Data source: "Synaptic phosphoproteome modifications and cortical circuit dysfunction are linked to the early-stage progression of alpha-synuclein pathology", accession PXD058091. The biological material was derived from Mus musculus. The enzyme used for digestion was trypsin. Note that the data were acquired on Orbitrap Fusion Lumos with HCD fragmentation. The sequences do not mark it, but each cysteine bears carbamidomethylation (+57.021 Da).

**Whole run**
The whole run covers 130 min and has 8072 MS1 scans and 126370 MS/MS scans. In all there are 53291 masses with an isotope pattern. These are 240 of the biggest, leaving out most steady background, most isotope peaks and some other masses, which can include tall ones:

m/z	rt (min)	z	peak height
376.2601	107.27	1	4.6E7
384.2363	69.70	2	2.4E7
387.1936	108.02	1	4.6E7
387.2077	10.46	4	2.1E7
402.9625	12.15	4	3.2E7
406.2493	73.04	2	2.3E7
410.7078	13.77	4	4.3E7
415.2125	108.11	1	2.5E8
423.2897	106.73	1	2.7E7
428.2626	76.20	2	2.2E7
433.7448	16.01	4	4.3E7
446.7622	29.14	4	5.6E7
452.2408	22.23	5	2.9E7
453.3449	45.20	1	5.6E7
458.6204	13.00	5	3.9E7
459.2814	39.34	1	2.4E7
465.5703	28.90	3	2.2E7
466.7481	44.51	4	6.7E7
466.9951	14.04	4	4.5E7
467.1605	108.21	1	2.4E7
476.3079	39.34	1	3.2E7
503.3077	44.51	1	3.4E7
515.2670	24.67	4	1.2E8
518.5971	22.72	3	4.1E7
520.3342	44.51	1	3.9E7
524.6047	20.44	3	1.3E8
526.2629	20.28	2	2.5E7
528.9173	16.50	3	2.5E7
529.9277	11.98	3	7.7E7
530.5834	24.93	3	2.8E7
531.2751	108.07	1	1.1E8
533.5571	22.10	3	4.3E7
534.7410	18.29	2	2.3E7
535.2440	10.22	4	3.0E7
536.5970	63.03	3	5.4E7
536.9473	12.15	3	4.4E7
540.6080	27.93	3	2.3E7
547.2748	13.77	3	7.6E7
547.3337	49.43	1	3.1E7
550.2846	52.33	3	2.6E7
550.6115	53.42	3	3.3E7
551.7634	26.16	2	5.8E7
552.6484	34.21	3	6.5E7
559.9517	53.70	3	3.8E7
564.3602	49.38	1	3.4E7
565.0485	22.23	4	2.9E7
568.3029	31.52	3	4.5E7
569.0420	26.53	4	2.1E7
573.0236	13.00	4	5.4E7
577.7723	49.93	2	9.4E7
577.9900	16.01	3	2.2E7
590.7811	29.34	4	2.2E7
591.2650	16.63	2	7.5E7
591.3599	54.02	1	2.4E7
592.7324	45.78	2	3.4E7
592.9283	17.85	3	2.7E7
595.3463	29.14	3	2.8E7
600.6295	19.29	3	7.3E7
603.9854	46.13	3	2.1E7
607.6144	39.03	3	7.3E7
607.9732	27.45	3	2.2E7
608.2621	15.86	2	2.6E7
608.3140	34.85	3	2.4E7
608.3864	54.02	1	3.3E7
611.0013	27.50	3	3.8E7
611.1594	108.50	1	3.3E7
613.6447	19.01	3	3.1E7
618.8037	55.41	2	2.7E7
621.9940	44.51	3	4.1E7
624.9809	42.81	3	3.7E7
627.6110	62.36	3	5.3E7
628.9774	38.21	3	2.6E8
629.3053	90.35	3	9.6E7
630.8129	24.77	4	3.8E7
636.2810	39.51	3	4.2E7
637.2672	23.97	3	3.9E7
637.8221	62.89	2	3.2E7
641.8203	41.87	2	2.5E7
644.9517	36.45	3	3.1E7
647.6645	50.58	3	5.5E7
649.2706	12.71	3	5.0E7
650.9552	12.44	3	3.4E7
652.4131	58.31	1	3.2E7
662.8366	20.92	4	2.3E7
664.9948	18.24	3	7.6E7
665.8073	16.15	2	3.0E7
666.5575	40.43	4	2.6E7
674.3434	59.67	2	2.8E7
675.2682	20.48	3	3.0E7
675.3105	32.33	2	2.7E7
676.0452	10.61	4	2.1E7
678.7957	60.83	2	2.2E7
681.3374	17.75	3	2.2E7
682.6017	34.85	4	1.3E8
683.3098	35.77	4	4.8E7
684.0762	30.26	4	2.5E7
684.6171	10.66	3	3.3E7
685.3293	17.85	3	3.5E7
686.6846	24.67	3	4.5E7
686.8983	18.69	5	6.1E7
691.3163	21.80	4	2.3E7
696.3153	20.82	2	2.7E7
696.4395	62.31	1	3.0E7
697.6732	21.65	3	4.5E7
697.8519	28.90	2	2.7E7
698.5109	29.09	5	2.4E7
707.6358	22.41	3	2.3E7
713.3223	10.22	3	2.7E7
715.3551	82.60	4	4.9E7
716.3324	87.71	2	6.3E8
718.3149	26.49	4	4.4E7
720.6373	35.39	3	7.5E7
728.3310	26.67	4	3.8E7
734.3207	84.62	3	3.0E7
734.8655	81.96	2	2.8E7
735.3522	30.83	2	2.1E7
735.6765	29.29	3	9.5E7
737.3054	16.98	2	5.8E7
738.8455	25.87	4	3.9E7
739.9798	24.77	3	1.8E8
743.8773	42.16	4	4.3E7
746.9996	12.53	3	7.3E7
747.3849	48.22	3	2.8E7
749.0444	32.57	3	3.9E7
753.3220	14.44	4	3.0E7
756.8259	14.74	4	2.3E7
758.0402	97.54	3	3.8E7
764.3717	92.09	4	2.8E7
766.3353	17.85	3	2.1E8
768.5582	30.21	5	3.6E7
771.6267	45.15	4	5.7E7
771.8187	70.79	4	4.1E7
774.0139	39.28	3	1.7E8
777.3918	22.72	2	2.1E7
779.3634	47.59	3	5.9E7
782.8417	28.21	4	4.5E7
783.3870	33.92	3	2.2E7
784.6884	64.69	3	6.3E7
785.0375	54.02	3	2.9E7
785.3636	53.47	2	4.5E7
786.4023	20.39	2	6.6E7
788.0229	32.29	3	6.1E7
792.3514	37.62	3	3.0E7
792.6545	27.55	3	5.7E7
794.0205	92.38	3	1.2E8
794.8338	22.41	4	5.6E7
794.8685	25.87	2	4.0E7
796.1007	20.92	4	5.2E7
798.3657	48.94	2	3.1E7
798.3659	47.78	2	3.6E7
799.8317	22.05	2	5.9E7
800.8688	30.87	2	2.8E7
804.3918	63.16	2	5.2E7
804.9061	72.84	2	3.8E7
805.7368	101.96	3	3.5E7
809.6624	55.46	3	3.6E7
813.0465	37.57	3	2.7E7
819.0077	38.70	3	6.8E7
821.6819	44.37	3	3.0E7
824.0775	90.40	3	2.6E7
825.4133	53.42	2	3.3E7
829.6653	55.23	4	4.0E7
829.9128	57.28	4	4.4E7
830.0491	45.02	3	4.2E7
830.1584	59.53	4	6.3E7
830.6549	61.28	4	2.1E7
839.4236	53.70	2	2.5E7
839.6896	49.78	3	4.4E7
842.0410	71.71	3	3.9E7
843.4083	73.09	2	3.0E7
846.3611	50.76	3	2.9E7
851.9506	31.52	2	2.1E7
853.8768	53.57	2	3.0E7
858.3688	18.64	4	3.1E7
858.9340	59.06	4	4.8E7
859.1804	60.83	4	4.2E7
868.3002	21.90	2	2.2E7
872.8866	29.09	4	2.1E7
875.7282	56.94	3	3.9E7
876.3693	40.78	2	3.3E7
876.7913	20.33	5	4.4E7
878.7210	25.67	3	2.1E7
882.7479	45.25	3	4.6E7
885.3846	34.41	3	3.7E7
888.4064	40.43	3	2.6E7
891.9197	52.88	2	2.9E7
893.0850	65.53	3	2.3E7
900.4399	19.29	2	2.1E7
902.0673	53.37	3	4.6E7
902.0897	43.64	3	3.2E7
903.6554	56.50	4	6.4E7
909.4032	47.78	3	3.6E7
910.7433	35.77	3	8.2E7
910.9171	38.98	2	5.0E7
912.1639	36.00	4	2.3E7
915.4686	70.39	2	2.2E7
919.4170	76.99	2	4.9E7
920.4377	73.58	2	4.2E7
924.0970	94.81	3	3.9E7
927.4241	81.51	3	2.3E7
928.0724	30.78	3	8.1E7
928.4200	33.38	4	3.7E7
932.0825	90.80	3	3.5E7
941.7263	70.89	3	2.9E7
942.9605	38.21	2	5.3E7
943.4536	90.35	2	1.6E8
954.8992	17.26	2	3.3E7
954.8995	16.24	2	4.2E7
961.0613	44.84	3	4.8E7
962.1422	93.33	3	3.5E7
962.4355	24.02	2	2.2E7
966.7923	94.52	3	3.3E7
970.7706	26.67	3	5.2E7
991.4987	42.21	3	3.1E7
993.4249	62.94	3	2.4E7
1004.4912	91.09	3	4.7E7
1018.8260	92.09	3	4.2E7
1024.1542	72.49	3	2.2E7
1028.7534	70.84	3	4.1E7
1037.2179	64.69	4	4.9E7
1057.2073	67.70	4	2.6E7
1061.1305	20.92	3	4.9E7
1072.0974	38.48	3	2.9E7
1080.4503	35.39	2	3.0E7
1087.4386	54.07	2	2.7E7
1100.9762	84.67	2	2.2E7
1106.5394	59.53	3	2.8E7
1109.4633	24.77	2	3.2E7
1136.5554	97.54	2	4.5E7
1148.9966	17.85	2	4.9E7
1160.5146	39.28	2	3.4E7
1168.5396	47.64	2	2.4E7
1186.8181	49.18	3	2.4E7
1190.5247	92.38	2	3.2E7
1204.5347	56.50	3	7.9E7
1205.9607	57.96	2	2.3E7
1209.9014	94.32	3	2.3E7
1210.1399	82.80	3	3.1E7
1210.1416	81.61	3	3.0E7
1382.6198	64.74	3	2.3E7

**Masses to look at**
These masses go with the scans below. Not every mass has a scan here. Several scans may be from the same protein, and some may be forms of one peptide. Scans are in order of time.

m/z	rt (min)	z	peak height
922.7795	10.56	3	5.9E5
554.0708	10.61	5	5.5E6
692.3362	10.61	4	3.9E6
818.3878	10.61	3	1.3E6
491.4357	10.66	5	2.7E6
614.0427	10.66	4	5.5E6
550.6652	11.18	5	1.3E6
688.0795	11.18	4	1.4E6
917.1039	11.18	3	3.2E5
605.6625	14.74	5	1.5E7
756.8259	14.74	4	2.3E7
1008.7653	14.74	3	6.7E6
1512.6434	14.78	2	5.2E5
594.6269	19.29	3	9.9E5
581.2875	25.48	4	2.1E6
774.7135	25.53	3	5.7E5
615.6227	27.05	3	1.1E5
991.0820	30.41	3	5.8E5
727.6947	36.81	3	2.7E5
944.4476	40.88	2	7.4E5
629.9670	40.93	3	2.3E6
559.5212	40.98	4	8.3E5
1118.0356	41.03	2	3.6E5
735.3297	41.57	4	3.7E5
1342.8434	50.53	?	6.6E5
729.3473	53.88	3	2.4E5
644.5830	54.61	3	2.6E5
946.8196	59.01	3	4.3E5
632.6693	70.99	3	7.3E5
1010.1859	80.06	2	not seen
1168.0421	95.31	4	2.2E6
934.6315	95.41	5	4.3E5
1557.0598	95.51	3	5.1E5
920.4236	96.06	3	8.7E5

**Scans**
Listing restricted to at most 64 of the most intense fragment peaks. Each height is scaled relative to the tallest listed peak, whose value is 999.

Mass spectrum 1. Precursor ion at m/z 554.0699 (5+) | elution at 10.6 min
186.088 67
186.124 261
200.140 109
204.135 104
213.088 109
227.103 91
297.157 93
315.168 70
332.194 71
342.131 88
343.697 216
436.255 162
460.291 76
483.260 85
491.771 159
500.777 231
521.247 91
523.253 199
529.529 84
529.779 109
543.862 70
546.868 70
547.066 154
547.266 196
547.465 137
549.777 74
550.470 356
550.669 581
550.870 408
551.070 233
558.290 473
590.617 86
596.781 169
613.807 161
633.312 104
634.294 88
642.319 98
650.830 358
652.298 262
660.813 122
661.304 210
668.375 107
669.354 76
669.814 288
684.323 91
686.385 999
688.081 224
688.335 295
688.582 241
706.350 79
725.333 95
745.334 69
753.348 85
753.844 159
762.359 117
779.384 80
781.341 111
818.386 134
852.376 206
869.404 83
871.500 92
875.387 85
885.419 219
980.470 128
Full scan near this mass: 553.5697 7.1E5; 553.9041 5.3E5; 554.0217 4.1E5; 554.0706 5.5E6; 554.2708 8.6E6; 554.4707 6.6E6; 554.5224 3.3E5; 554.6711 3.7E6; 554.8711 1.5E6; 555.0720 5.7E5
Peak annotations: y2 +GK at 204.135, y3 +Q at 332.194, y4 +K at 460.291, y6 +PE at 686.385, y6 2+ at 343.697, y8 +GK at 871.500, y8 2+ at 436.255, y9 2+ +E at 500.777, y10 2+ +D at 558.290, y12 2+ +GQ at 650.830, y14 2+ +EQ at 779.384, y16 2+ +PD at 885.419, y16 3+ at 590.617, y17 3+ +K at 633.312, y22 3+ at 818.386, b2 +QG at 186.088, b8 at 869.404, b12 2+ at 669.814, b14 2+ +QG at 762.359, y2-H2O at 186.124, y3-NH3 at 315.168, y6-H2O at 668.375, y6-NH3 at 669.354, y9-H2O 2+ at 491.771, y10-NH3 2+ at 549.777, y11-NH3 2+ at 613.807, y12-NH3 2+ at 642.319, y13-NH3 2+ at 706.350, b3-NH3 at 297.157, b5-NH3 at 523.253, b6-NH3 at 652.298, b7-NH3 at 781.341, b8-NH3 at 852.376, b9-NH3 at 980.470, b11-NH3 2+ at 596.781, b12-H2O 2+ at 660.813, b12-NH3 2+ at 661.304, b13-NH3 2+ at 725.333, b14-H2O 2+ at 753.348, b14-NH3 2+ at 753.844, b16-NH3 2+ at 875.387, p-H2O 5+ at 550.470, p-NH3 5+ at 550.669, internal-AK at 200.140, internal-PD at 213.088, internal-PE at 227.103, internal-PDE at 342.131, internal-PEKQ at 483.260, internal-PEEEAK at 684.323, p-NH3 5+ 13C at 550.870, p-NH3 5+ 13C2 at 551.070
ID: QGKPEEEAKPDEQGQDEGKPEKQGK
Estimated probability: 0.99
Source protein: Transcription elongation factor A protein-like 3 (Tceal3, Q8R0A5)

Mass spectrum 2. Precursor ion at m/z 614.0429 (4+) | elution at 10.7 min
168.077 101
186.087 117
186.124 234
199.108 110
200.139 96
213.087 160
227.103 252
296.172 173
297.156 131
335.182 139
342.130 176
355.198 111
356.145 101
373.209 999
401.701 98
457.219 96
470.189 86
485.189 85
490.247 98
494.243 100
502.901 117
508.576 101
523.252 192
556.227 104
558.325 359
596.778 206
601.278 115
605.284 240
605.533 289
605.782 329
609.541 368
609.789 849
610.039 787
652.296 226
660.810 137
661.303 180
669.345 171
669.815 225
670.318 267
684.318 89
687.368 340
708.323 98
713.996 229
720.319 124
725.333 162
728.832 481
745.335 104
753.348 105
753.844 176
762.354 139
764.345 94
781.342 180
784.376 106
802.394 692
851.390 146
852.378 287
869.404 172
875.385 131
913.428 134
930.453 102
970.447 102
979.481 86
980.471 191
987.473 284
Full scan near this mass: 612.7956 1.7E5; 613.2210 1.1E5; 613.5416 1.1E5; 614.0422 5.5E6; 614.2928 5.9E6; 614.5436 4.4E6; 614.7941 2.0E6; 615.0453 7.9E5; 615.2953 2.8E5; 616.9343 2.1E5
Against scan 1, this peptide measures about 313.17 Da lighter. Shared peaks include scan 1's b2, b8, b12 2+ and b14 2+. Moved by the same mass, divided by the ion's charge: scan 1's y6 to 373.209 (y3 here), y8 to 558.325 (y5 here), y10 2+ to 401.701 (y7 2+ here), y12 2+ to 494.243 (y9 2+ here), y16 2+ to 728.832 (y13 2+ here).
Peak annotations: y3 +PEK at 373.209, y5 +GK at 558.325, y6 +E at 687.368, y7 +D at 802.394, y7 2+ at 401.701, y8 +Q at 930.453, y9 +G at 987.473, y9 2+ at 494.243, y13 2+ at 728.832, y19 3+ at 713.996, b2 +QG at 186.087, b8 at 869.404, b12 2+ at 669.815, b14 2+ +QG at 762.354, b14 3+ at 508.576, y3-H2O at 355.198, y6-H2O 2+ at 335.182, y7-H2O at 784.376, y8-NH3 at 913.428, y8-NH3 2+ at 457.219, y9-NH3 at 970.447, y13-NH3 2+ at 720.319, b2-H2O at 168.077, b3-H2O at 296.172, b3-NH3 at 297.156, b5-NH3 at 523.252, b6-NH3 at 652.296, b7-NH3 at 781.342, b8-H2O at 851.390, b8-NH3 at 852.378, b9-H2O at 979.481, b9-NH3 at 980.471, b9-H2O 2+ at 490.247, b11-NH3 2+ at 596.778, b12-H2O 2+ at 660.810, b12-NH3 2+ at 661.303, b13-NH3 2+ at 725.333, b14-H2O 2+ at 753.348, b14-NH3 2+ at 753.844, b16-NH3 2+ at 875.385, p-H2O 4+ at 609.541, p-NH3 4+ at 609.789, internal-GK at 186.124, internal-PE-CO at 199.108, internal-AK at 200.139, internal-PD at 213.087, internal-PE at 227.103, internal-PDE at 342.130, internal-PEE at 356.145, internal-PDEQ at 470.189, internal-PEEE at 485.189, internal-PEEEA at 556.227, internal-PEEEAK at 684.318, p-NH3 4+ 13C at 610.039, b12 2+ 13C at 670.318
ID: QGKPEEEAKPDEQGQDEGKPEK
Estimated probability: 0.99
Source protein: Transcription elongation factor A protein-like 3 (Tceal3, Q8R0A5)

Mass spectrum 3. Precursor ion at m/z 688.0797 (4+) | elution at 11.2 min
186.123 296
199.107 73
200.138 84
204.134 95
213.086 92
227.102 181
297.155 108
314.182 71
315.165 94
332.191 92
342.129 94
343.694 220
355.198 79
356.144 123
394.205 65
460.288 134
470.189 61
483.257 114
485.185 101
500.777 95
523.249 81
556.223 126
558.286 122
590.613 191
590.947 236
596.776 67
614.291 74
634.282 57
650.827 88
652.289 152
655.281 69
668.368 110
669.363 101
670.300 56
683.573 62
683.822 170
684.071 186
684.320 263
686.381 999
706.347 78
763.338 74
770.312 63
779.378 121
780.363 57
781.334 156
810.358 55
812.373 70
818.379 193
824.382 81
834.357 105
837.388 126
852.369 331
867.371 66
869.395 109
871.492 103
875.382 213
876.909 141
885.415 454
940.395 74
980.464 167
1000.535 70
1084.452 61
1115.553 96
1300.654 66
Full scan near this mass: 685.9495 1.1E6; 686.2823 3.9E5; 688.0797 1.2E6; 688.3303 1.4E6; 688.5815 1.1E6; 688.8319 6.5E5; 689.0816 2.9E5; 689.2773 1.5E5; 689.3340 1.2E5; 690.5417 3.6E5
Compared with scan 1, this peptide measures about 17.02 Da lighter. The peaks in common include that scan's y8, y9 2+, y10 2+, y12 2+, y14 2+, y16 2+, y16 3+ and y22 3+. Moved by the same mass: scan 1's b8 to 852.369.
Peak annotations: y2 +GK at 204.134, y3 +Q at 332.191, y4 +K at 460.288, y6 +PE at 686.381, y6 2+ at 343.694, y8 +GK at 871.492, y9 +E at 1000.535, y9 2+ at 500.777, y10 2+ +D at 558.286, y12 +GQ at 1300.654, y12 2+ at 650.827, y14 2+ +EQ at 779.378, y16 2+ +PD at 885.415, y16 3+ at 590.613, y22 3+ at 818.379, b3 +[Gln->pyro-Glu]-QGK at 297.155, b4 +P at 394.205, b5 +E at 523.249, b6 +E at 652.289, b7 +E at 781.334, b8 +A at 852.369, b9 +K at 980.464, b11 2+ +PD at 596.776, b16 2+ at 875.382, y2-H2O at 186.123, y3-H2O at 314.182, y3-NH3 at 315.165, y6-H2O at 668.368, y13-NH3 2+ at 706.347, y16-NH3 2+ at 876.909, b6-H2O at 634.282, b8-H2O at 834.357, p-H2O 4+ at 683.573, p-NH3 4+ at 683.822, internal-PE-CO at 199.107, internal-AK at 200.138, internal-PD at 213.086, internal-PE at 227.102, internal-PDE at 342.129, internal-KPE at 355.198, internal-PEE at 356.144, internal-PDEQ at 470.189, internal-PEKQ at 483.257, internal-PEEE at 485.185, internal-PEEEA at 556.223, internal-PEEEAK at 684.320, y16 3+ 13C at 590.947, p-NH3 4+ 13C at 684.071
ID: [Gln->pyro-Glu]-QGKPEEEAKPDEQGQDEGKPEKQGK
Estimated probability: 0.99
Source protein: Transcription elongation factor A protein-like 3 (Tceal3, Q8R0A5)

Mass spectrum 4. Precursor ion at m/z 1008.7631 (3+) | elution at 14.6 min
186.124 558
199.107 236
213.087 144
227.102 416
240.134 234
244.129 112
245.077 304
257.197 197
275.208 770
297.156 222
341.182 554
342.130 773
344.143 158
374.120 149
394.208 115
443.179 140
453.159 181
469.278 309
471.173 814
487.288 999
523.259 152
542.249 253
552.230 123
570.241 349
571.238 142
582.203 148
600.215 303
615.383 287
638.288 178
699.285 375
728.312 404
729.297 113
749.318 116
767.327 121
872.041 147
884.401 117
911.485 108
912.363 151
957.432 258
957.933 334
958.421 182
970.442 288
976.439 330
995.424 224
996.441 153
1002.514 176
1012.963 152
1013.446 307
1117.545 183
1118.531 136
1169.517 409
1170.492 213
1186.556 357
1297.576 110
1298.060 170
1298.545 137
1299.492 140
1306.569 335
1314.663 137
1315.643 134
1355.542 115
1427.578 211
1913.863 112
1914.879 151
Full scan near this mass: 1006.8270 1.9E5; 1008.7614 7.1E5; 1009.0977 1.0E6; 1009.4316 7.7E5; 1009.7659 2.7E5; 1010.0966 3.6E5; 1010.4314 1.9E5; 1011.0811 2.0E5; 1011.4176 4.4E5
Peak annotations: y2 +KK at 275.208, y4 +PD at 487.288, y5 +K at 615.383, y8 +EEE at 1002.514, y9 +D at 1117.545, b8 at 884.401, b9 +E at 1013.446, y2-H2O at 257.197, y4-H2O at 469.278, y10-H3PO4 at 1186.556, y11-H3PO4 at 1314.663, y16-H3PO4 at 1913.863, y16-H3PO4 2+ at 957.432, y22-H3PO4 2+ at 1306.569, b3-H2O at 297.156, b4-H2O at 394.208, b7-H2O at 767.327, b9-H2O at 995.424, internal-KPD at 341.182, internal-PED at 342.130, internal-DEV at 344.143, internal-EDE at 374.120, internal-PEDE at 471.173, internal-PEDEV at 570.241, internal-PEDEE at 600.215, internal-PEDEVE at 699.285, internal-PEDEEK at 728.312, y16-H3PO4 2+ 13C at 957.933, y16-H3PO4 13C at 1914.879
ID: EGKPEDEVEPEDEEKS[Phospho]DEEEKPDKK
Estimated probability: 0.90
Source protein: a variant or close relative of Transcription elongation factor A protein-like 3 (Tceal3, Q8R0A5)

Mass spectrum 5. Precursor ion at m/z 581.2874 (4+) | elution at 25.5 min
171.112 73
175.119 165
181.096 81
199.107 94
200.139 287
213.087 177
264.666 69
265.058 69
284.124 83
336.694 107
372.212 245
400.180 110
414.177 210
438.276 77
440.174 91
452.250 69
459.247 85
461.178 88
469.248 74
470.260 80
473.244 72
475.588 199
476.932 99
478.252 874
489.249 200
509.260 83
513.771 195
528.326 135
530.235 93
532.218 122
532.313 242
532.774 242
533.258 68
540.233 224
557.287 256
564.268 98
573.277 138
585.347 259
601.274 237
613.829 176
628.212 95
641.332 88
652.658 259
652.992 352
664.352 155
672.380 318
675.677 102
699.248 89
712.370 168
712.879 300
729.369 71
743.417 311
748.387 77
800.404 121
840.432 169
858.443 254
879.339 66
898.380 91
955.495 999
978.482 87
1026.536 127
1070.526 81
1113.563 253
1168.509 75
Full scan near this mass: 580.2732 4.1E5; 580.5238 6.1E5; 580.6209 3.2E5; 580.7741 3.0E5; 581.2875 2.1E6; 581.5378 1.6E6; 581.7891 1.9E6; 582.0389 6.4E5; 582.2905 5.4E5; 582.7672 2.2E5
Peak annotations: y1 +R at 175.119, y4 +PQK at 528.326, y4 2+ at 264.666, y5 +G at 585.347, y6 +S at 672.380, y6 2+ at 336.694, y7 +A at 743.417, y7 2+ at 372.212, y8 +D at 858.443, y9 +P at 955.495, y9 2+ at 478.252, y10 +A at 1026.536, y10 2+ at 513.771, y11 +S at 1113.563, y11 2+ at 557.287, y12 2+ +I at 613.829, y13 2+ +T at 664.352, y14 2+ +P at 712.879, y14 3+ at 475.588, b2 +AK at 200.139, b7 2+ at 414.177, b8 +A at 898.380, y8-H2O at 840.432, y9-H2O 2+ at 469.248, b7-H3PO4 at 729.369, b8-H3PO4 at 800.404, b10-NH3 2+ at 540.233, internal-PT-CO at 171.112, internal-PT-H2O at 181.096, internal-PT at 199.107, internal-PD at 213.087, internal-PS[Phospho] at 265.058, internal-APD at 284.124, internal-PTISA at 470.260, internal-PS[Phospho]PEH at 628.212, internal-PS[Phospho]PEHA at 699.248
ID: AKPS[Phospho]PEHAPTISAPDASGPQKR
Estimated probability: 0.99
Source protein: Peroxisomal biogenesis factor 19 (Pex19, Q8VCI5)

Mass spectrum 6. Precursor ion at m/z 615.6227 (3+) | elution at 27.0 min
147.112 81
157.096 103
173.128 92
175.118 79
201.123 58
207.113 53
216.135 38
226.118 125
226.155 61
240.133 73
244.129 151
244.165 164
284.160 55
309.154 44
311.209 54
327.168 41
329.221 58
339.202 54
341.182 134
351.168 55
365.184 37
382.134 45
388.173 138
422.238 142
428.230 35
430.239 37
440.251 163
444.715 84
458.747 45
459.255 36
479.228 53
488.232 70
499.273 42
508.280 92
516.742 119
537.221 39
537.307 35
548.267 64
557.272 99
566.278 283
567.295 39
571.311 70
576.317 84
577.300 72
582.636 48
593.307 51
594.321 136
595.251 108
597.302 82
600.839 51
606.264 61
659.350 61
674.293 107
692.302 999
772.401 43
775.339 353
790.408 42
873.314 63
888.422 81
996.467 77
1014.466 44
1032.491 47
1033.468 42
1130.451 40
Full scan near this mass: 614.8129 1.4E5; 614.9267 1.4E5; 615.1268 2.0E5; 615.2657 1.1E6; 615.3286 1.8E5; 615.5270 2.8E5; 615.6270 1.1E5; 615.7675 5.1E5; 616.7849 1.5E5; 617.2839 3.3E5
Peak annotations: y1 +R at 175.118, y4 +KQY[Phospho] at 674.293, y5 +T at 775.339, y5 2+ at 388.173, y6 +I at 888.422, y6 2+ at 444.715, y7 2+ +S at 488.232, y7-H2O 2+ at 479.228
ID: [Gln->pyro-Glu]-QAIVGSDESSITKQY[Phospho]R
Estimated probability: 0.90
Source protein: Interferon-induced protein 44-like (Ifi44l, Q9BDB7)

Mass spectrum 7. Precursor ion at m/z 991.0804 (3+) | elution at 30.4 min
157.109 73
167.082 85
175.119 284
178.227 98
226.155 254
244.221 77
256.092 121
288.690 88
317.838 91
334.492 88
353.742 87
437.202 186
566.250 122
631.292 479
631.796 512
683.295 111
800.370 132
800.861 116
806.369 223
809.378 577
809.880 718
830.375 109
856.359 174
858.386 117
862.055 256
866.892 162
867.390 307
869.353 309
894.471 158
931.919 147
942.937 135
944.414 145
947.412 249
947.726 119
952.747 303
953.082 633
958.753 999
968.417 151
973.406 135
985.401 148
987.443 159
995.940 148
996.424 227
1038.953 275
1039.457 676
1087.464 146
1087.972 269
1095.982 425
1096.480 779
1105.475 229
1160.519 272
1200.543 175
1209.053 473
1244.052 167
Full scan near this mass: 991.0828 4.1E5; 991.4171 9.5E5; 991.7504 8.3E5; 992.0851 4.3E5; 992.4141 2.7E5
Peak annotations: y1 +R at 175.119, y3 +MM at 437.202, y4 +E at 566.250, y7 +SSE at 869.353, y8 +V at 968.417, y9 +H at 1105.475, y10 2+ +R at 631.292, y13 2+ +LQD at 809.378, y14 2+ +D at 866.892, y17 2+ +SQE at 1038.953, y18 2+ +N at 1095.982, y1-H2O at 157.109, y9-H2O at 1087.464, y13-H2O 2+ at 800.370, y13-NH3 2+ at 800.861, y14-NH3 2+ at 858.386, b3-H2O at 256.092, b7-H3PO4 at 683.295, p-NH3 3+ at 985.401, y10 2+ 13C at 631.796, y13 2+ 13C at 809.880, y14 2+ 13C at 867.390, y17 2+ 13C at 1039.457, y18 2+ 13C at 1096.480
ID: GTDDS[Phospho]PKNSQEDLQDRHVSSEEMMR
Estimated probability: 0.70
Other possibilities: GT[Phospho]DDSPKNSQEDLQDRHVSSEEMMR (0.20)
The doubt is over which residue is modified.
Source protein: Transcription elongation factor A protein-like 3 (Tceal3, Q8R0A5) (or a close relative)

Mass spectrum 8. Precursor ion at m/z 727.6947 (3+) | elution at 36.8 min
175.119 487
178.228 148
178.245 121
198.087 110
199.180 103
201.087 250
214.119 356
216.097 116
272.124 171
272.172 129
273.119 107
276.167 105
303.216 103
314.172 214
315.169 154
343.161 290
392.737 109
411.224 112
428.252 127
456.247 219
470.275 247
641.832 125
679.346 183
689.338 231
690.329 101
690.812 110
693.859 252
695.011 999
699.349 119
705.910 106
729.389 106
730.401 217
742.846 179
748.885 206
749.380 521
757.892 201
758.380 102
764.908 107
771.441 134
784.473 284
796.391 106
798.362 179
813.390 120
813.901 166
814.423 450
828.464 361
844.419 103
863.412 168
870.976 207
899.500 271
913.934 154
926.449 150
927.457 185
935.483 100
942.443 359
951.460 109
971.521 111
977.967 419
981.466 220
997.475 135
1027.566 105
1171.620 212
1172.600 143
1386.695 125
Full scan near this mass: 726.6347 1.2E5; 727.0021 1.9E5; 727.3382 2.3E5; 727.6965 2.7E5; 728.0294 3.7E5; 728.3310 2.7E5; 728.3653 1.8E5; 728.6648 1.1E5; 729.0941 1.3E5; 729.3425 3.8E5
Peak annotations: y1 +R at 175.119, y2 +K at 303.216, y8 at 926.449, y9 +A at 997.475, y14 2+ at 742.846, y16 2+ +LQ at 863.412, b3 +AAA at 214.119, b4 +E at 343.161, b5 +L at 456.247, y7-H3PO4 at 771.441, y8-H3PO4 at 828.464, y9-H3PO4 at 899.500, y10-H3PO4 at 1027.566, y12-H3PO4 at 1171.620, y13-H2O 2+ at 690.329, y13-NH3 2+ at 690.812, y14-H3PO4 at 1386.695, y14-H3PO4 2+ at 693.859, y15-H3PO4 2+ at 757.892, y15-NH3 2+ at 798.362, y16-H3PO4 2+ at 814.423, y17-H3PO4 2+ at 870.976, y18-H3PO4 2+ at 935.483, a5 at 428.252, internal-AAE at 272.124, internal-SQG at 273.119, internal-AEL at 314.172
ID: AAAELLQSQGSQAGGS[Phospho]QTLKR
Estimated probability: 0.55
Other possibilities: AAAELLQSQGSQAGGSQT[Phospho]LKR (0.45)
The doubt is over which residue is modified.
Source protein: Septin-6 (Septin6, Q9R1T4)

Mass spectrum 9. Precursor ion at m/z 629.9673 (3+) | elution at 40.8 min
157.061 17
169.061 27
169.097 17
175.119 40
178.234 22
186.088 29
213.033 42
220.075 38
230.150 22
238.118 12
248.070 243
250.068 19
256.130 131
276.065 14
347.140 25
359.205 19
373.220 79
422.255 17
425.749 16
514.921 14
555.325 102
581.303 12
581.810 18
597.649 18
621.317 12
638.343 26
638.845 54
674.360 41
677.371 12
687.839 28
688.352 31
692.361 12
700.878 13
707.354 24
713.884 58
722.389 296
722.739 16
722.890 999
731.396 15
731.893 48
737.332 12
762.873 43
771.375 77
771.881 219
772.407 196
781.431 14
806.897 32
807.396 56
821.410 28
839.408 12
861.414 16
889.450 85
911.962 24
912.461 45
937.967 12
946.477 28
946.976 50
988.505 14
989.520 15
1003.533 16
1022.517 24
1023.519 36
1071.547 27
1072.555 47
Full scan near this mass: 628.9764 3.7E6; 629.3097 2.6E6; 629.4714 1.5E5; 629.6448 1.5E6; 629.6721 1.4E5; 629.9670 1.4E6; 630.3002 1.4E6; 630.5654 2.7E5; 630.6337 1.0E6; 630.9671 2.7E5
Peak annotations: y1 +R at 175.119, y3 +PT at 373.220, y14 2+ at 771.375, b2 +SC at 248.070, b3 +V at 347.140, b10 at 1023.519, y5-H3PO4 at 555.325, y10-H3PO4 at 1022.517, y12-H3PO4 2+ at 638.343, y14-H3PO4 2+ at 722.389, y14-NH3 2+ at 762.873, a2 at 220.075, internal-PSA-H2O at 238.118, internal-PSA at 256.130, internal-PAPR at 422.255
ID: SCVPAPRPSAPDLS[Phospho]PTR
Estimated probability: 0.98
Source protein: Isoform 2 of Sorbin and SH3 domain-containing protein 2 (Sorbs2, Q3UTJ2-2) (or a close relative)

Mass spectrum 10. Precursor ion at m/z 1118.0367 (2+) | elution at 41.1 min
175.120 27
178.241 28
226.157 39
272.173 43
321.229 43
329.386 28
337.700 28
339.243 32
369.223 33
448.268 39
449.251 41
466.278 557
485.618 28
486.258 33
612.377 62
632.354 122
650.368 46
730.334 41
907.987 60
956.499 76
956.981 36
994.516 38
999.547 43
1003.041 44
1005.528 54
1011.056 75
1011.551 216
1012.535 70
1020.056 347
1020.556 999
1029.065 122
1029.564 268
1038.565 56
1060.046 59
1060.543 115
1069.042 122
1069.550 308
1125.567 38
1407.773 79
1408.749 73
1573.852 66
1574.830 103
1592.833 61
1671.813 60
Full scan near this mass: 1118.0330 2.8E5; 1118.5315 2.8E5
Peak annotations: y1 +R at 175.120, y2 +P at 272.173, y3 +P at 369.223, y4 +P at 466.278, y6 +PS[Phospho] at 730.334, b2 +KP at 226.157, b3 +L at 339.243, b6 +SVS at 612.377, b10 at 1012.535, b11 +G at 1069.550, y4-H2O at 448.268, y4-NH3 at 449.251, y6-H3PO4 at 632.354, y10-H3PO4 at 1125.567, b3-H2O at 321.229, b10-H2O at 994.516, b14-H3PO4 at 1407.773, b16-H3PO4 at 1671.813, p-H3PO4 2+ at 1069.042
ID: KPLSVSPSTDGLRS[Phospho]PS[Phospho]PPPR
Estimated probability: 0.95
Source protein: Isoform 2 of Sorbin and SH3 domain-containing protein 2 (Sorbs2, Q3UTJ2-2) (or a close relative)

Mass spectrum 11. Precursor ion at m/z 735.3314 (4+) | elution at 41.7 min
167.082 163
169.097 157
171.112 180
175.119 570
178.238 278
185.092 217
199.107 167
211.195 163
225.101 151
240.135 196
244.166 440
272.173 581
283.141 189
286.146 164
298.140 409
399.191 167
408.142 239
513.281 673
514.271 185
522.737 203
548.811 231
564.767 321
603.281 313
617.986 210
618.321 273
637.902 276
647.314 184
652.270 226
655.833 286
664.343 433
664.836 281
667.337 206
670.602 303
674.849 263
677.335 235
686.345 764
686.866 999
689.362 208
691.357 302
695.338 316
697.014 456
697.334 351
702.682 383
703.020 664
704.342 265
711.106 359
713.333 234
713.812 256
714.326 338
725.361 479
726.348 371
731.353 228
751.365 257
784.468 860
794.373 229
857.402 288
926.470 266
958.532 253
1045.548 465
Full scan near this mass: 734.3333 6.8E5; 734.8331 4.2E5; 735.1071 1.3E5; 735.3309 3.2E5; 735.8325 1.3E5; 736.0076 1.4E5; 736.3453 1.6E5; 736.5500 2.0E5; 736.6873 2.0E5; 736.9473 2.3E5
Peak annotations: y1 +R at 175.119, y2 +P at 272.173, y5 +GPS at 513.281, y7 +PD at 725.361, y12 2+ at 652.270, b2 +TP at 199.107, b8 at 857.402, b14 2+ at 726.348, y8-H3PO4 at 794.373, y12-H3PO4 2+ at 603.281, a2 at 171.112, internal-PGQ at 283.141, internal-EAP at 298.140
ID: TPSKDQEAPSPEALPSPGQES[Phospho]PDGPSPR
Estimated probability: 0.85
Source protein: Striated muscle-specific serine/threonine-protein kinase (Speg, Q62407)

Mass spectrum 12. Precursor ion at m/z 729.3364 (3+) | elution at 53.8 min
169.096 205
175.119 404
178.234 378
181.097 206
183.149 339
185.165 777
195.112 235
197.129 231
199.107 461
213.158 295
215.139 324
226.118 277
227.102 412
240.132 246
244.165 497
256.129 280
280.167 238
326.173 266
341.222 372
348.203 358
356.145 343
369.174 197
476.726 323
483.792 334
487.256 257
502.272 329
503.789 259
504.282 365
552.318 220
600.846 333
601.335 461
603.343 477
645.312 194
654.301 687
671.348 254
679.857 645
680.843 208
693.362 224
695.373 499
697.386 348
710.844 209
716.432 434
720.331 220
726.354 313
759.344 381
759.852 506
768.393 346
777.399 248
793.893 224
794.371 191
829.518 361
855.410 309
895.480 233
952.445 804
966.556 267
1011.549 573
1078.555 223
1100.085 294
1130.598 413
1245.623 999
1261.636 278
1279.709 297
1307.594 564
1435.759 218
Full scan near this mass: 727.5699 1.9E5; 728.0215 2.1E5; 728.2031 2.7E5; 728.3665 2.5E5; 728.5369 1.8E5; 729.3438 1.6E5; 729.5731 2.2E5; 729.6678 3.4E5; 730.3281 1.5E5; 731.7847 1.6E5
Peak annotations: y1 +R at 175.119, y6 at 726.354, y7 +E at 855.410, y8 +P at 952.445, y8 2+ at 476.726, y11 +PEE at 1307.594, y11 2+ at 654.301, y12 2+ +I at 710.844, b4 at 502.272, y14-H3PO4 2+ at 793.893, a2 at 215.139
ID: LEKMPS[Phospho]IPEEPEHGDLER
Estimated probability: 0.90
Source protein: Striated muscle-specific serine/threonine-protein kinase (Speg, Q62407)

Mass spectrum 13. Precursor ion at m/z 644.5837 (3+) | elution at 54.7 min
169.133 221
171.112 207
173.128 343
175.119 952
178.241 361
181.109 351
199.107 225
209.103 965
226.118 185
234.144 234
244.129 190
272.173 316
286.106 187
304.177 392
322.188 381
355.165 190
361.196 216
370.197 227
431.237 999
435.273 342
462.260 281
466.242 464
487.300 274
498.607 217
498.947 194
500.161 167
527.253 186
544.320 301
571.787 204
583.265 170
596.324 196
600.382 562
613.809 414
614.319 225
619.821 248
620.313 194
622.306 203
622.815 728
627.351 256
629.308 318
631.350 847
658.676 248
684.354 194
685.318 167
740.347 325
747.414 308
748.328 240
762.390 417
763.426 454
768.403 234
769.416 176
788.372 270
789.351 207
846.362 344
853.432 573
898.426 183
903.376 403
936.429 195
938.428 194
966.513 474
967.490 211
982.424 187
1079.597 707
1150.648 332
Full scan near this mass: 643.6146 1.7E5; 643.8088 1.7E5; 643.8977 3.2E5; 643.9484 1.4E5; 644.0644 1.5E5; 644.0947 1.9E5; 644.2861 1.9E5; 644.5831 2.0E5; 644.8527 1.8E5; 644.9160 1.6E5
Peak annotations: y1 +R at 175.119, y4 +GYA at 466.242, y5 +Y at 629.308, y7 +GC at 846.362, y8 +G at 903.376
ID: S[Phospho]CSLDLGDTGGCYGYAR
Estimated probability: 0.65
Other possibilities: SCS[Phospho]LDLGDTGGCYGYAR (0.15); SCSLDLGDT[Phospho]GGCYGYAR (0.10)
The doubt is over which residue is modified.
Source protein: Leucine-rich repeat and fibronectin type-III domain-containing protein 4 (Lrfn4, Q80XU8)

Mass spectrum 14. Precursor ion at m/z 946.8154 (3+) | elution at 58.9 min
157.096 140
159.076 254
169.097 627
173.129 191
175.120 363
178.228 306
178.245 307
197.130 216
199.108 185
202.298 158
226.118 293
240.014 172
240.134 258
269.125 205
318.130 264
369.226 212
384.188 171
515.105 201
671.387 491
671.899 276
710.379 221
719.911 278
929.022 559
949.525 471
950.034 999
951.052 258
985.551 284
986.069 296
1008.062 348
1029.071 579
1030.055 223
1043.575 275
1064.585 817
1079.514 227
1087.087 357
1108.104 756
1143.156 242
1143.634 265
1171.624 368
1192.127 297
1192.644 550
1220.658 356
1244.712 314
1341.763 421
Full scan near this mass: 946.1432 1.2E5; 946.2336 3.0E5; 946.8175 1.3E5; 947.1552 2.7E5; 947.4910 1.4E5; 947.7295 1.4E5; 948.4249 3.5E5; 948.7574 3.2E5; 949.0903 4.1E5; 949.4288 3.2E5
Peak annotations: no ion series assigned
ID: no reliable match

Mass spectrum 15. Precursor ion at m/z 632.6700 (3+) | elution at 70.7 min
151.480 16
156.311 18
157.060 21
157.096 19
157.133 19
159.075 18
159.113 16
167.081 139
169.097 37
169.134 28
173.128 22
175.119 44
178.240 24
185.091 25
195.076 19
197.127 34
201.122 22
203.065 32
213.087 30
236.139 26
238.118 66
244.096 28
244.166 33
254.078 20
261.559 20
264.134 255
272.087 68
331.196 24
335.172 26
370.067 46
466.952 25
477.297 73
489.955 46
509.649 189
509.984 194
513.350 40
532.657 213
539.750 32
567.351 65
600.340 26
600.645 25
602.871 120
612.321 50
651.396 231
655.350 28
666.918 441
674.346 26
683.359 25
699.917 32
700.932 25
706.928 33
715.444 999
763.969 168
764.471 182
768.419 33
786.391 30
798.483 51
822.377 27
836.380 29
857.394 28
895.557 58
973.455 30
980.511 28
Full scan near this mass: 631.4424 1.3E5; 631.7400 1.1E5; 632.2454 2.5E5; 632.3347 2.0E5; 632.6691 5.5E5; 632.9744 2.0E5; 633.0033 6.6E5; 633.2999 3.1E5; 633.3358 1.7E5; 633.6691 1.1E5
Peak annotations: y4 at 513.350, y6 +WV at 798.483, y7 +P at 895.557, y11 2+ at 666.918, y12 2+ +P at 715.444, y13 2+ +P at 763.969, y13 3+ at 509.649, b2 +SD at 203.065, b3 +S[Phospho] at 370.067, y12-NH3 2+ at 706.928, b3-H3PO4 at 272.087, internal-PA at 169.097, internal-VP-CO at 169.134, internal-VP at 197.127, y13 3+ 13C at 509.984, y13 2+ 13C at 764.471
ID: SDS[Phospho]PPAPLRPWVPLRK
Estimated probability: 0.90
Source protein: Striated muscle-specific serine/threonine-protein kinase (Speg, Q62407)

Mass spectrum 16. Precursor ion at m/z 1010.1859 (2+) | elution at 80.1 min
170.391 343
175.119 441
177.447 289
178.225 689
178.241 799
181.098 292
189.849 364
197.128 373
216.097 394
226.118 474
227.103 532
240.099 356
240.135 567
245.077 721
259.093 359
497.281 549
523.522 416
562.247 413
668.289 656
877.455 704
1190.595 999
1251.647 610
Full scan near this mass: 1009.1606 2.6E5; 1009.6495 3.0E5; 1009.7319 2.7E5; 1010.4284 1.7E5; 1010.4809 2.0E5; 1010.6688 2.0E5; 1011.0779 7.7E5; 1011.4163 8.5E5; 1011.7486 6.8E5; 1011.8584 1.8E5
Peak annotations: no ion series assigned
ID: none found

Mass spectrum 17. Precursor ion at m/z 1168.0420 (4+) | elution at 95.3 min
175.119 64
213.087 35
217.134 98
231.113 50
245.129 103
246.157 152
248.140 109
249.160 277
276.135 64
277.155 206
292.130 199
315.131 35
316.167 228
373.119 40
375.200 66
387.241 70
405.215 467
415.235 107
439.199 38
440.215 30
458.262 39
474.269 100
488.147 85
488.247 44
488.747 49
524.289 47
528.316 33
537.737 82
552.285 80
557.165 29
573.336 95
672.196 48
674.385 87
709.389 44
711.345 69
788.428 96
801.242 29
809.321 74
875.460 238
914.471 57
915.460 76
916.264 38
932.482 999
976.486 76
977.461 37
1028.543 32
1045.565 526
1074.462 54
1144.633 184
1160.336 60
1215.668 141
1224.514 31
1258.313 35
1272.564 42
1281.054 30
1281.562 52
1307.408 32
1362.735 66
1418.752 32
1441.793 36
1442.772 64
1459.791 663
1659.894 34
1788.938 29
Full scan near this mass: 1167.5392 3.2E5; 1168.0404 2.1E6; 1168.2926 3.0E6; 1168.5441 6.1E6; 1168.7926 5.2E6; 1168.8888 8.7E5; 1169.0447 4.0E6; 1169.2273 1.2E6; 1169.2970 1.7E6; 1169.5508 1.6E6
Peak annotations: y1 +R at 175.119, y2 +A at 246.157, y3 +E at 375.200, y4 +V at 474.269, y5 +V at 573.336, y6 +T at 674.385, y7 +N at 788.428, y8 +S at 875.460, y9 +G at 932.482, y10 +I at 1045.565, y11 +V at 1144.633, y12 +A at 1215.668, y13 +F at 1362.735, y14 +P at 1459.791, y16 +SI at 1659.894, y17 +E at 1788.938, b2 +IY at 277.155, b3 +Q at 405.215, b4 +F at 552.285, y9-H2O at 914.471, y9-NH3 at 915.460, y10-NH3 at 1028.543, y14-H2O at 1441.793, y14-NH3 at 1442.772, a2 at 249.160, a4 at 524.289, internal-PD at 213.087, internal-FP-CO at 217.134, internal-FP at 245.129, internal-QF-CO at 248.140, internal-QF at 276.135, internal-YQ at 292.130, internal-DQA at 315.131, internal-PFA at 316.167, internal-PDC at 373.119, internal-PFAV at 415.235, internal-YQF at 439.199, internal-LKES at 458.262, internal-PDCD at 488.147, internal-PFAVI at 528.316
ID: IYQFPDCDS[Phospho]DEDEDFKLQDQALKESIPFAVIGSNTVVEAR
Estimated probability: 0.80
Other possibilities: IYQFPDCDSDEDEDFKLQDQALKES[Phospho]IPFAVIGSNTVVEAR (0.10)
The doubt is over which residue is modified.
Source protein: Septin-4 (Septin4, P28661)

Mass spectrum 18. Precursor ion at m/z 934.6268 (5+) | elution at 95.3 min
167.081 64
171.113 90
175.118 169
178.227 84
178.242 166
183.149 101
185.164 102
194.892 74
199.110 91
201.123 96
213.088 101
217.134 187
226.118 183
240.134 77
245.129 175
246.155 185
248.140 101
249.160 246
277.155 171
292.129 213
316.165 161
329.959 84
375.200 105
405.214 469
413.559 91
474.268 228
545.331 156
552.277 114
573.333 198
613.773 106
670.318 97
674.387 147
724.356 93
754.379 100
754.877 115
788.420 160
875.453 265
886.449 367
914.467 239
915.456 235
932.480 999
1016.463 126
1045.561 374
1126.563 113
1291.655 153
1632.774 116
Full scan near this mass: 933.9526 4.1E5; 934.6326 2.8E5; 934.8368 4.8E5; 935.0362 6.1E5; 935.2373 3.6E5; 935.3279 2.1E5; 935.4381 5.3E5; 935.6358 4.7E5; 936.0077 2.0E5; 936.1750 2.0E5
Peak annotations: y1 +R at 175.118, y2 +A at 246.155, y3 +E at 375.200, y4 +V at 474.268, y5 +V at 573.333, y6 +T at 674.387, y7 +N at 788.420, y8 +S at 875.453, y9 +G at 932.480, y10 +I at 1045.561, b2 +IY at 277.155, b3 +Q at 405.214, b4 +F at 552.277, y9-H2O at 914.467, y9-NH3 at 915.456, a2 at 249.160, internal-AV at 171.113, internal-TV at 201.123, internal-PD at 213.088, internal-FP-CO at 217.134, internal-FP at 245.129, internal-YQ at 292.129, internal-PFA at 316.165
ID: IYQFPDCDSDEDEDFKLQDQALKES[Phospho]IPFAVIGSNTVVEAR
Estimated probability: 0.60
Other possibilities: IYQFPDCDS[Phospho]DEDEDFKLQDQALKESIPFAVIGSNTVVEAR (0.30)
The doubt is over which residue is modified.
Source protein: Septin-4 (Septin4, P28661)

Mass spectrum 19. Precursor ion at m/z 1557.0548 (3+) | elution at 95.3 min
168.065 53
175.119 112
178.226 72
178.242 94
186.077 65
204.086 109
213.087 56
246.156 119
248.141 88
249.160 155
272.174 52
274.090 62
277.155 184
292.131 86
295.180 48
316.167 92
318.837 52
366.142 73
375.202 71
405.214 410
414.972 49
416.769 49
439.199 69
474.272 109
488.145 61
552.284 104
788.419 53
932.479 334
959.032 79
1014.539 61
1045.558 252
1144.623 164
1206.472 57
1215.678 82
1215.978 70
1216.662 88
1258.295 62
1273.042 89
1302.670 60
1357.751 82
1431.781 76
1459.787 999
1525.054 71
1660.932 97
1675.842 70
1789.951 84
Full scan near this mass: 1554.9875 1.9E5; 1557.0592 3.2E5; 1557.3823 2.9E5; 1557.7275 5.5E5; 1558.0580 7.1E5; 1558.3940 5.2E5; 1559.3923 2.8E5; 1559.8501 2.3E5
Peak annotations: y1 +R at 175.119, y2 +A at 246.156, y3 +E at 375.202, y4 +V at 474.272, y7 +NTV at 788.419, y9 +GS at 932.479, y10 +I at 1045.558, y11 +V at 1144.623, y12 +A at 1215.678, y14 +PF at 1459.787, y18 2+ at 959.032, b2 +IY at 277.155, b3 +Q at 405.214, b4 +F at 552.284, a2 at 249.160, internal-PD at 213.087, internal-YQ at 292.131, internal-PFA at 316.167, internal-YQF at 439.199, internal-PDCD at 488.145
ID: IYQFPDCDS[Phospho]DEDEDFKLQDQALKESIPFAVIGSNTVVEAR
Estimated probability: 0.60
Other possibilities: IYQFPDCDSDEDEDFKLQDQALKES[Phospho]IPFAVIGSNTVVEAR (0.30)
The doubt is over which residue is modified.
Source protein: Septin-4 (Septin4, P28661)

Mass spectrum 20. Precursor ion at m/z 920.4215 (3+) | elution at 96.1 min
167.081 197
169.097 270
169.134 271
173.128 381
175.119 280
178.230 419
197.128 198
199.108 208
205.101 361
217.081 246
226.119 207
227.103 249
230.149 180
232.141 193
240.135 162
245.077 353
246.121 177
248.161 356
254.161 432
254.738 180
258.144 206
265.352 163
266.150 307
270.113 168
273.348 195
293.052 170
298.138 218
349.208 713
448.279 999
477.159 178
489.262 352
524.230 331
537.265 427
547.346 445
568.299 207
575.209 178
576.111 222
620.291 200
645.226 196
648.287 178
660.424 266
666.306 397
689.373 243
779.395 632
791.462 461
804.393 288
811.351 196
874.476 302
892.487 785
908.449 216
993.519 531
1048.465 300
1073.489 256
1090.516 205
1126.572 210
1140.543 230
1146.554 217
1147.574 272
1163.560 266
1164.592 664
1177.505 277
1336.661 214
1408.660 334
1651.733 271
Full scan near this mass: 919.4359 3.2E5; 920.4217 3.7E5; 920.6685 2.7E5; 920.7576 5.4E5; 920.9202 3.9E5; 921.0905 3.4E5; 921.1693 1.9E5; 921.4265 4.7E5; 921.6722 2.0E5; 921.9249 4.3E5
Peak annotations: y2 +TK at 248.161, y3 +T at 349.208, y4 +V at 448.279, y5 +V at 547.346, y6 +L at 660.424, y7 +M at 791.462, y9 +SD at 993.519, y11 +GN at 1164.592, y13 +DE at 1408.660, y2-H2O at 230.149, y11-NH3 at 1147.574, y15-NH3 at 1651.733, b6-H3PO4 at 537.265, b7-H3PO4 at 666.306, b8-H3PO4 at 779.395, b9-H3PO4 at 892.487, b10-H2O at 1073.489, internal-PV-CO at 169.134, internal-PV at 197.128, internal-ED-CO at 217.081, internal-ED at 245.077, internal-PVEEL at 568.299
ID: AAS[Phospho]PVEELLTMEDEGNSDMLVVTTK
Estimated probability: 0.99
Source protein: Tax1-binding protein 1 homolog (Tax1bp1, Q3UKC1)

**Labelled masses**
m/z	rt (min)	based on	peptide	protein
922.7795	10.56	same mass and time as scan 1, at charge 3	QGKPEEEAKPDEQGQDEGKPEKQGK	Tceal3
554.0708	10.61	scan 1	QGKPEEEAKPDEQGQDEGKPEKQGK	Tceal3
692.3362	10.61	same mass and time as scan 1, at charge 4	QGKPEEEAKPDEQGQDEGKPEKQGK	Tceal3
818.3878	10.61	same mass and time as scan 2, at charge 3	QGKPEEEAKPDEQGQDEGKPEK	Tceal3
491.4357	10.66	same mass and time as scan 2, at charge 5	QGKPEEEAKPDEQGQDEGKPEK	Tceal3
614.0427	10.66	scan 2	QGKPEEEAKPDEQGQDEGKPEK	Tceal3
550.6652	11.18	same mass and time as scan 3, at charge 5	[Gln->pyro-Glu]-QGKPEEEAKPDEQGQDEGKPEKQGK	Tceal3
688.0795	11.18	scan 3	[Gln->pyro-Glu]-QGKPEEEAKPDEQGQDEGKPEKQGK	Tceal3
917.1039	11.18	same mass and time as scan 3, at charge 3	[Gln->pyro-Glu]-QGKPEEEAKPDEQGQDEGKPEKQGK	Tceal3
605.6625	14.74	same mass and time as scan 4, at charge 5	EGKPEDEVEPEDEEKS[Phospho]DEEEKPDKK	a variant or close relative of Tceal3
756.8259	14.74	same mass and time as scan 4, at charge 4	EGKPEDEVEPEDEEKS[Phospho]DEEEKPDKK	a variant or close relative of Tceal3
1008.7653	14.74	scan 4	EGKPEDEVEPEDEEKS[Phospho]DEEEKPDKK	a variant or close relative of Tceal3
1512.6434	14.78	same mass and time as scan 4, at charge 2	EGKPEDEVEPEDEEKS[Phospho]DEEEKPDKK	a variant or close relative of Tceal3
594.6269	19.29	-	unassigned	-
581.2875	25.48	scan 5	AKPS[Phospho]PEHAPTISAPDASGPQKR	Pex19
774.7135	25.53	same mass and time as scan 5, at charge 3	AKPS[Phospho]PEHAPTISAPDASGPQKR	Pex19
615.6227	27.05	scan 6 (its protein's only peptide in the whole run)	[Gln->pyro-Glu]-QAIVGSDESSITKQY[Phospho]R	Ifi44l (rests on one peptide)
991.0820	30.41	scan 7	GTDDS[Phospho]PKNSQEDLQDRHVSSEEMMR (site uncertain)	Tceal3 (or a close relative)
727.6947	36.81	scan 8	AAAELLQSQGSQAGGS[Phospho]QTLKR (site uncertain)	Septin6
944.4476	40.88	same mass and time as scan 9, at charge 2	SCVPAPRPSAPDLS[Phospho]PTR	Sorbs2 (or a close relative)
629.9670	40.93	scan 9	SCVPAPRPSAPDLS[Phospho]PTR	Sorbs2 (or a close relative)
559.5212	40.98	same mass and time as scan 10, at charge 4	KPLSVSPSTDGLRS[Phospho]PS[Phospho]PPPR	Sorbs2 (or a close relative)
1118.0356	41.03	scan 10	KPLSVSPSTDGLRS[Phospho]PS[Phospho]PPPR	Sorbs2 (or a close relative)
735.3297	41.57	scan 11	TPSKDQEAPSPEALPSPGQES[Phospho]PDGPSPR	Speg
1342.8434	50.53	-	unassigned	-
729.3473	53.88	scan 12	LEKMPS[Phospho]IPEEPEHGDLER	Speg
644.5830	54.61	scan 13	S[Phospho]CSLDLGDTGGCYGYAR (site uncertain)	Lrfn4
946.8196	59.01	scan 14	unassigned	-
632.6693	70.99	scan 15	SDS[Phospho]PPAPLRPWVPLRK	Speg
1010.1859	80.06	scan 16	unassigned	-
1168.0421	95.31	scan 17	IYQFPDCDS[Phospho]DEDEDFKLQDQALKESIPFAVIGSNTVVEAR (site uncertain)	Septin4
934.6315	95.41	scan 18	IYQFPDCDSDEDEDFKLQDQALKES[Phospho]IPFAVIGSNTVVEAR (site uncertain)	Septin4
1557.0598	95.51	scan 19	IYQFPDCDS[Phospho]DEDEDFKLQDQALKESIPFAVIGSNTVVEAR (site uncertain)	Septin4
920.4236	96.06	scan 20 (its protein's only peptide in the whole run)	AAS[Phospho]PVEELLTMEDEGNSDMLVVTTK	Tax1bp1 (rests on one peptide)

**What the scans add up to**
- Scans 1, 2, 3, 4 and 7: 4 peptides of Transcription elongation factor A protein-like 3 (Tceal3, Q8R0A5) or of its close relatives.
- Scans 9 and 10: 2 peptides of Isoform 2 of Sorbin and SH3 domain-containing protein 2 (Sorbs2, Q3UTJ2-2). These scans cover residues 340-376 of its 1295 residues. Each could also come from a close relative.
- Scans 11, 12 and 15: 3 peptides of Striated muscle-specific serine/threonine-protein kinase (Speg, Q62407). These scans cover residues 421-436, 1172-1189 and 1984-2011 of its 3262 residues.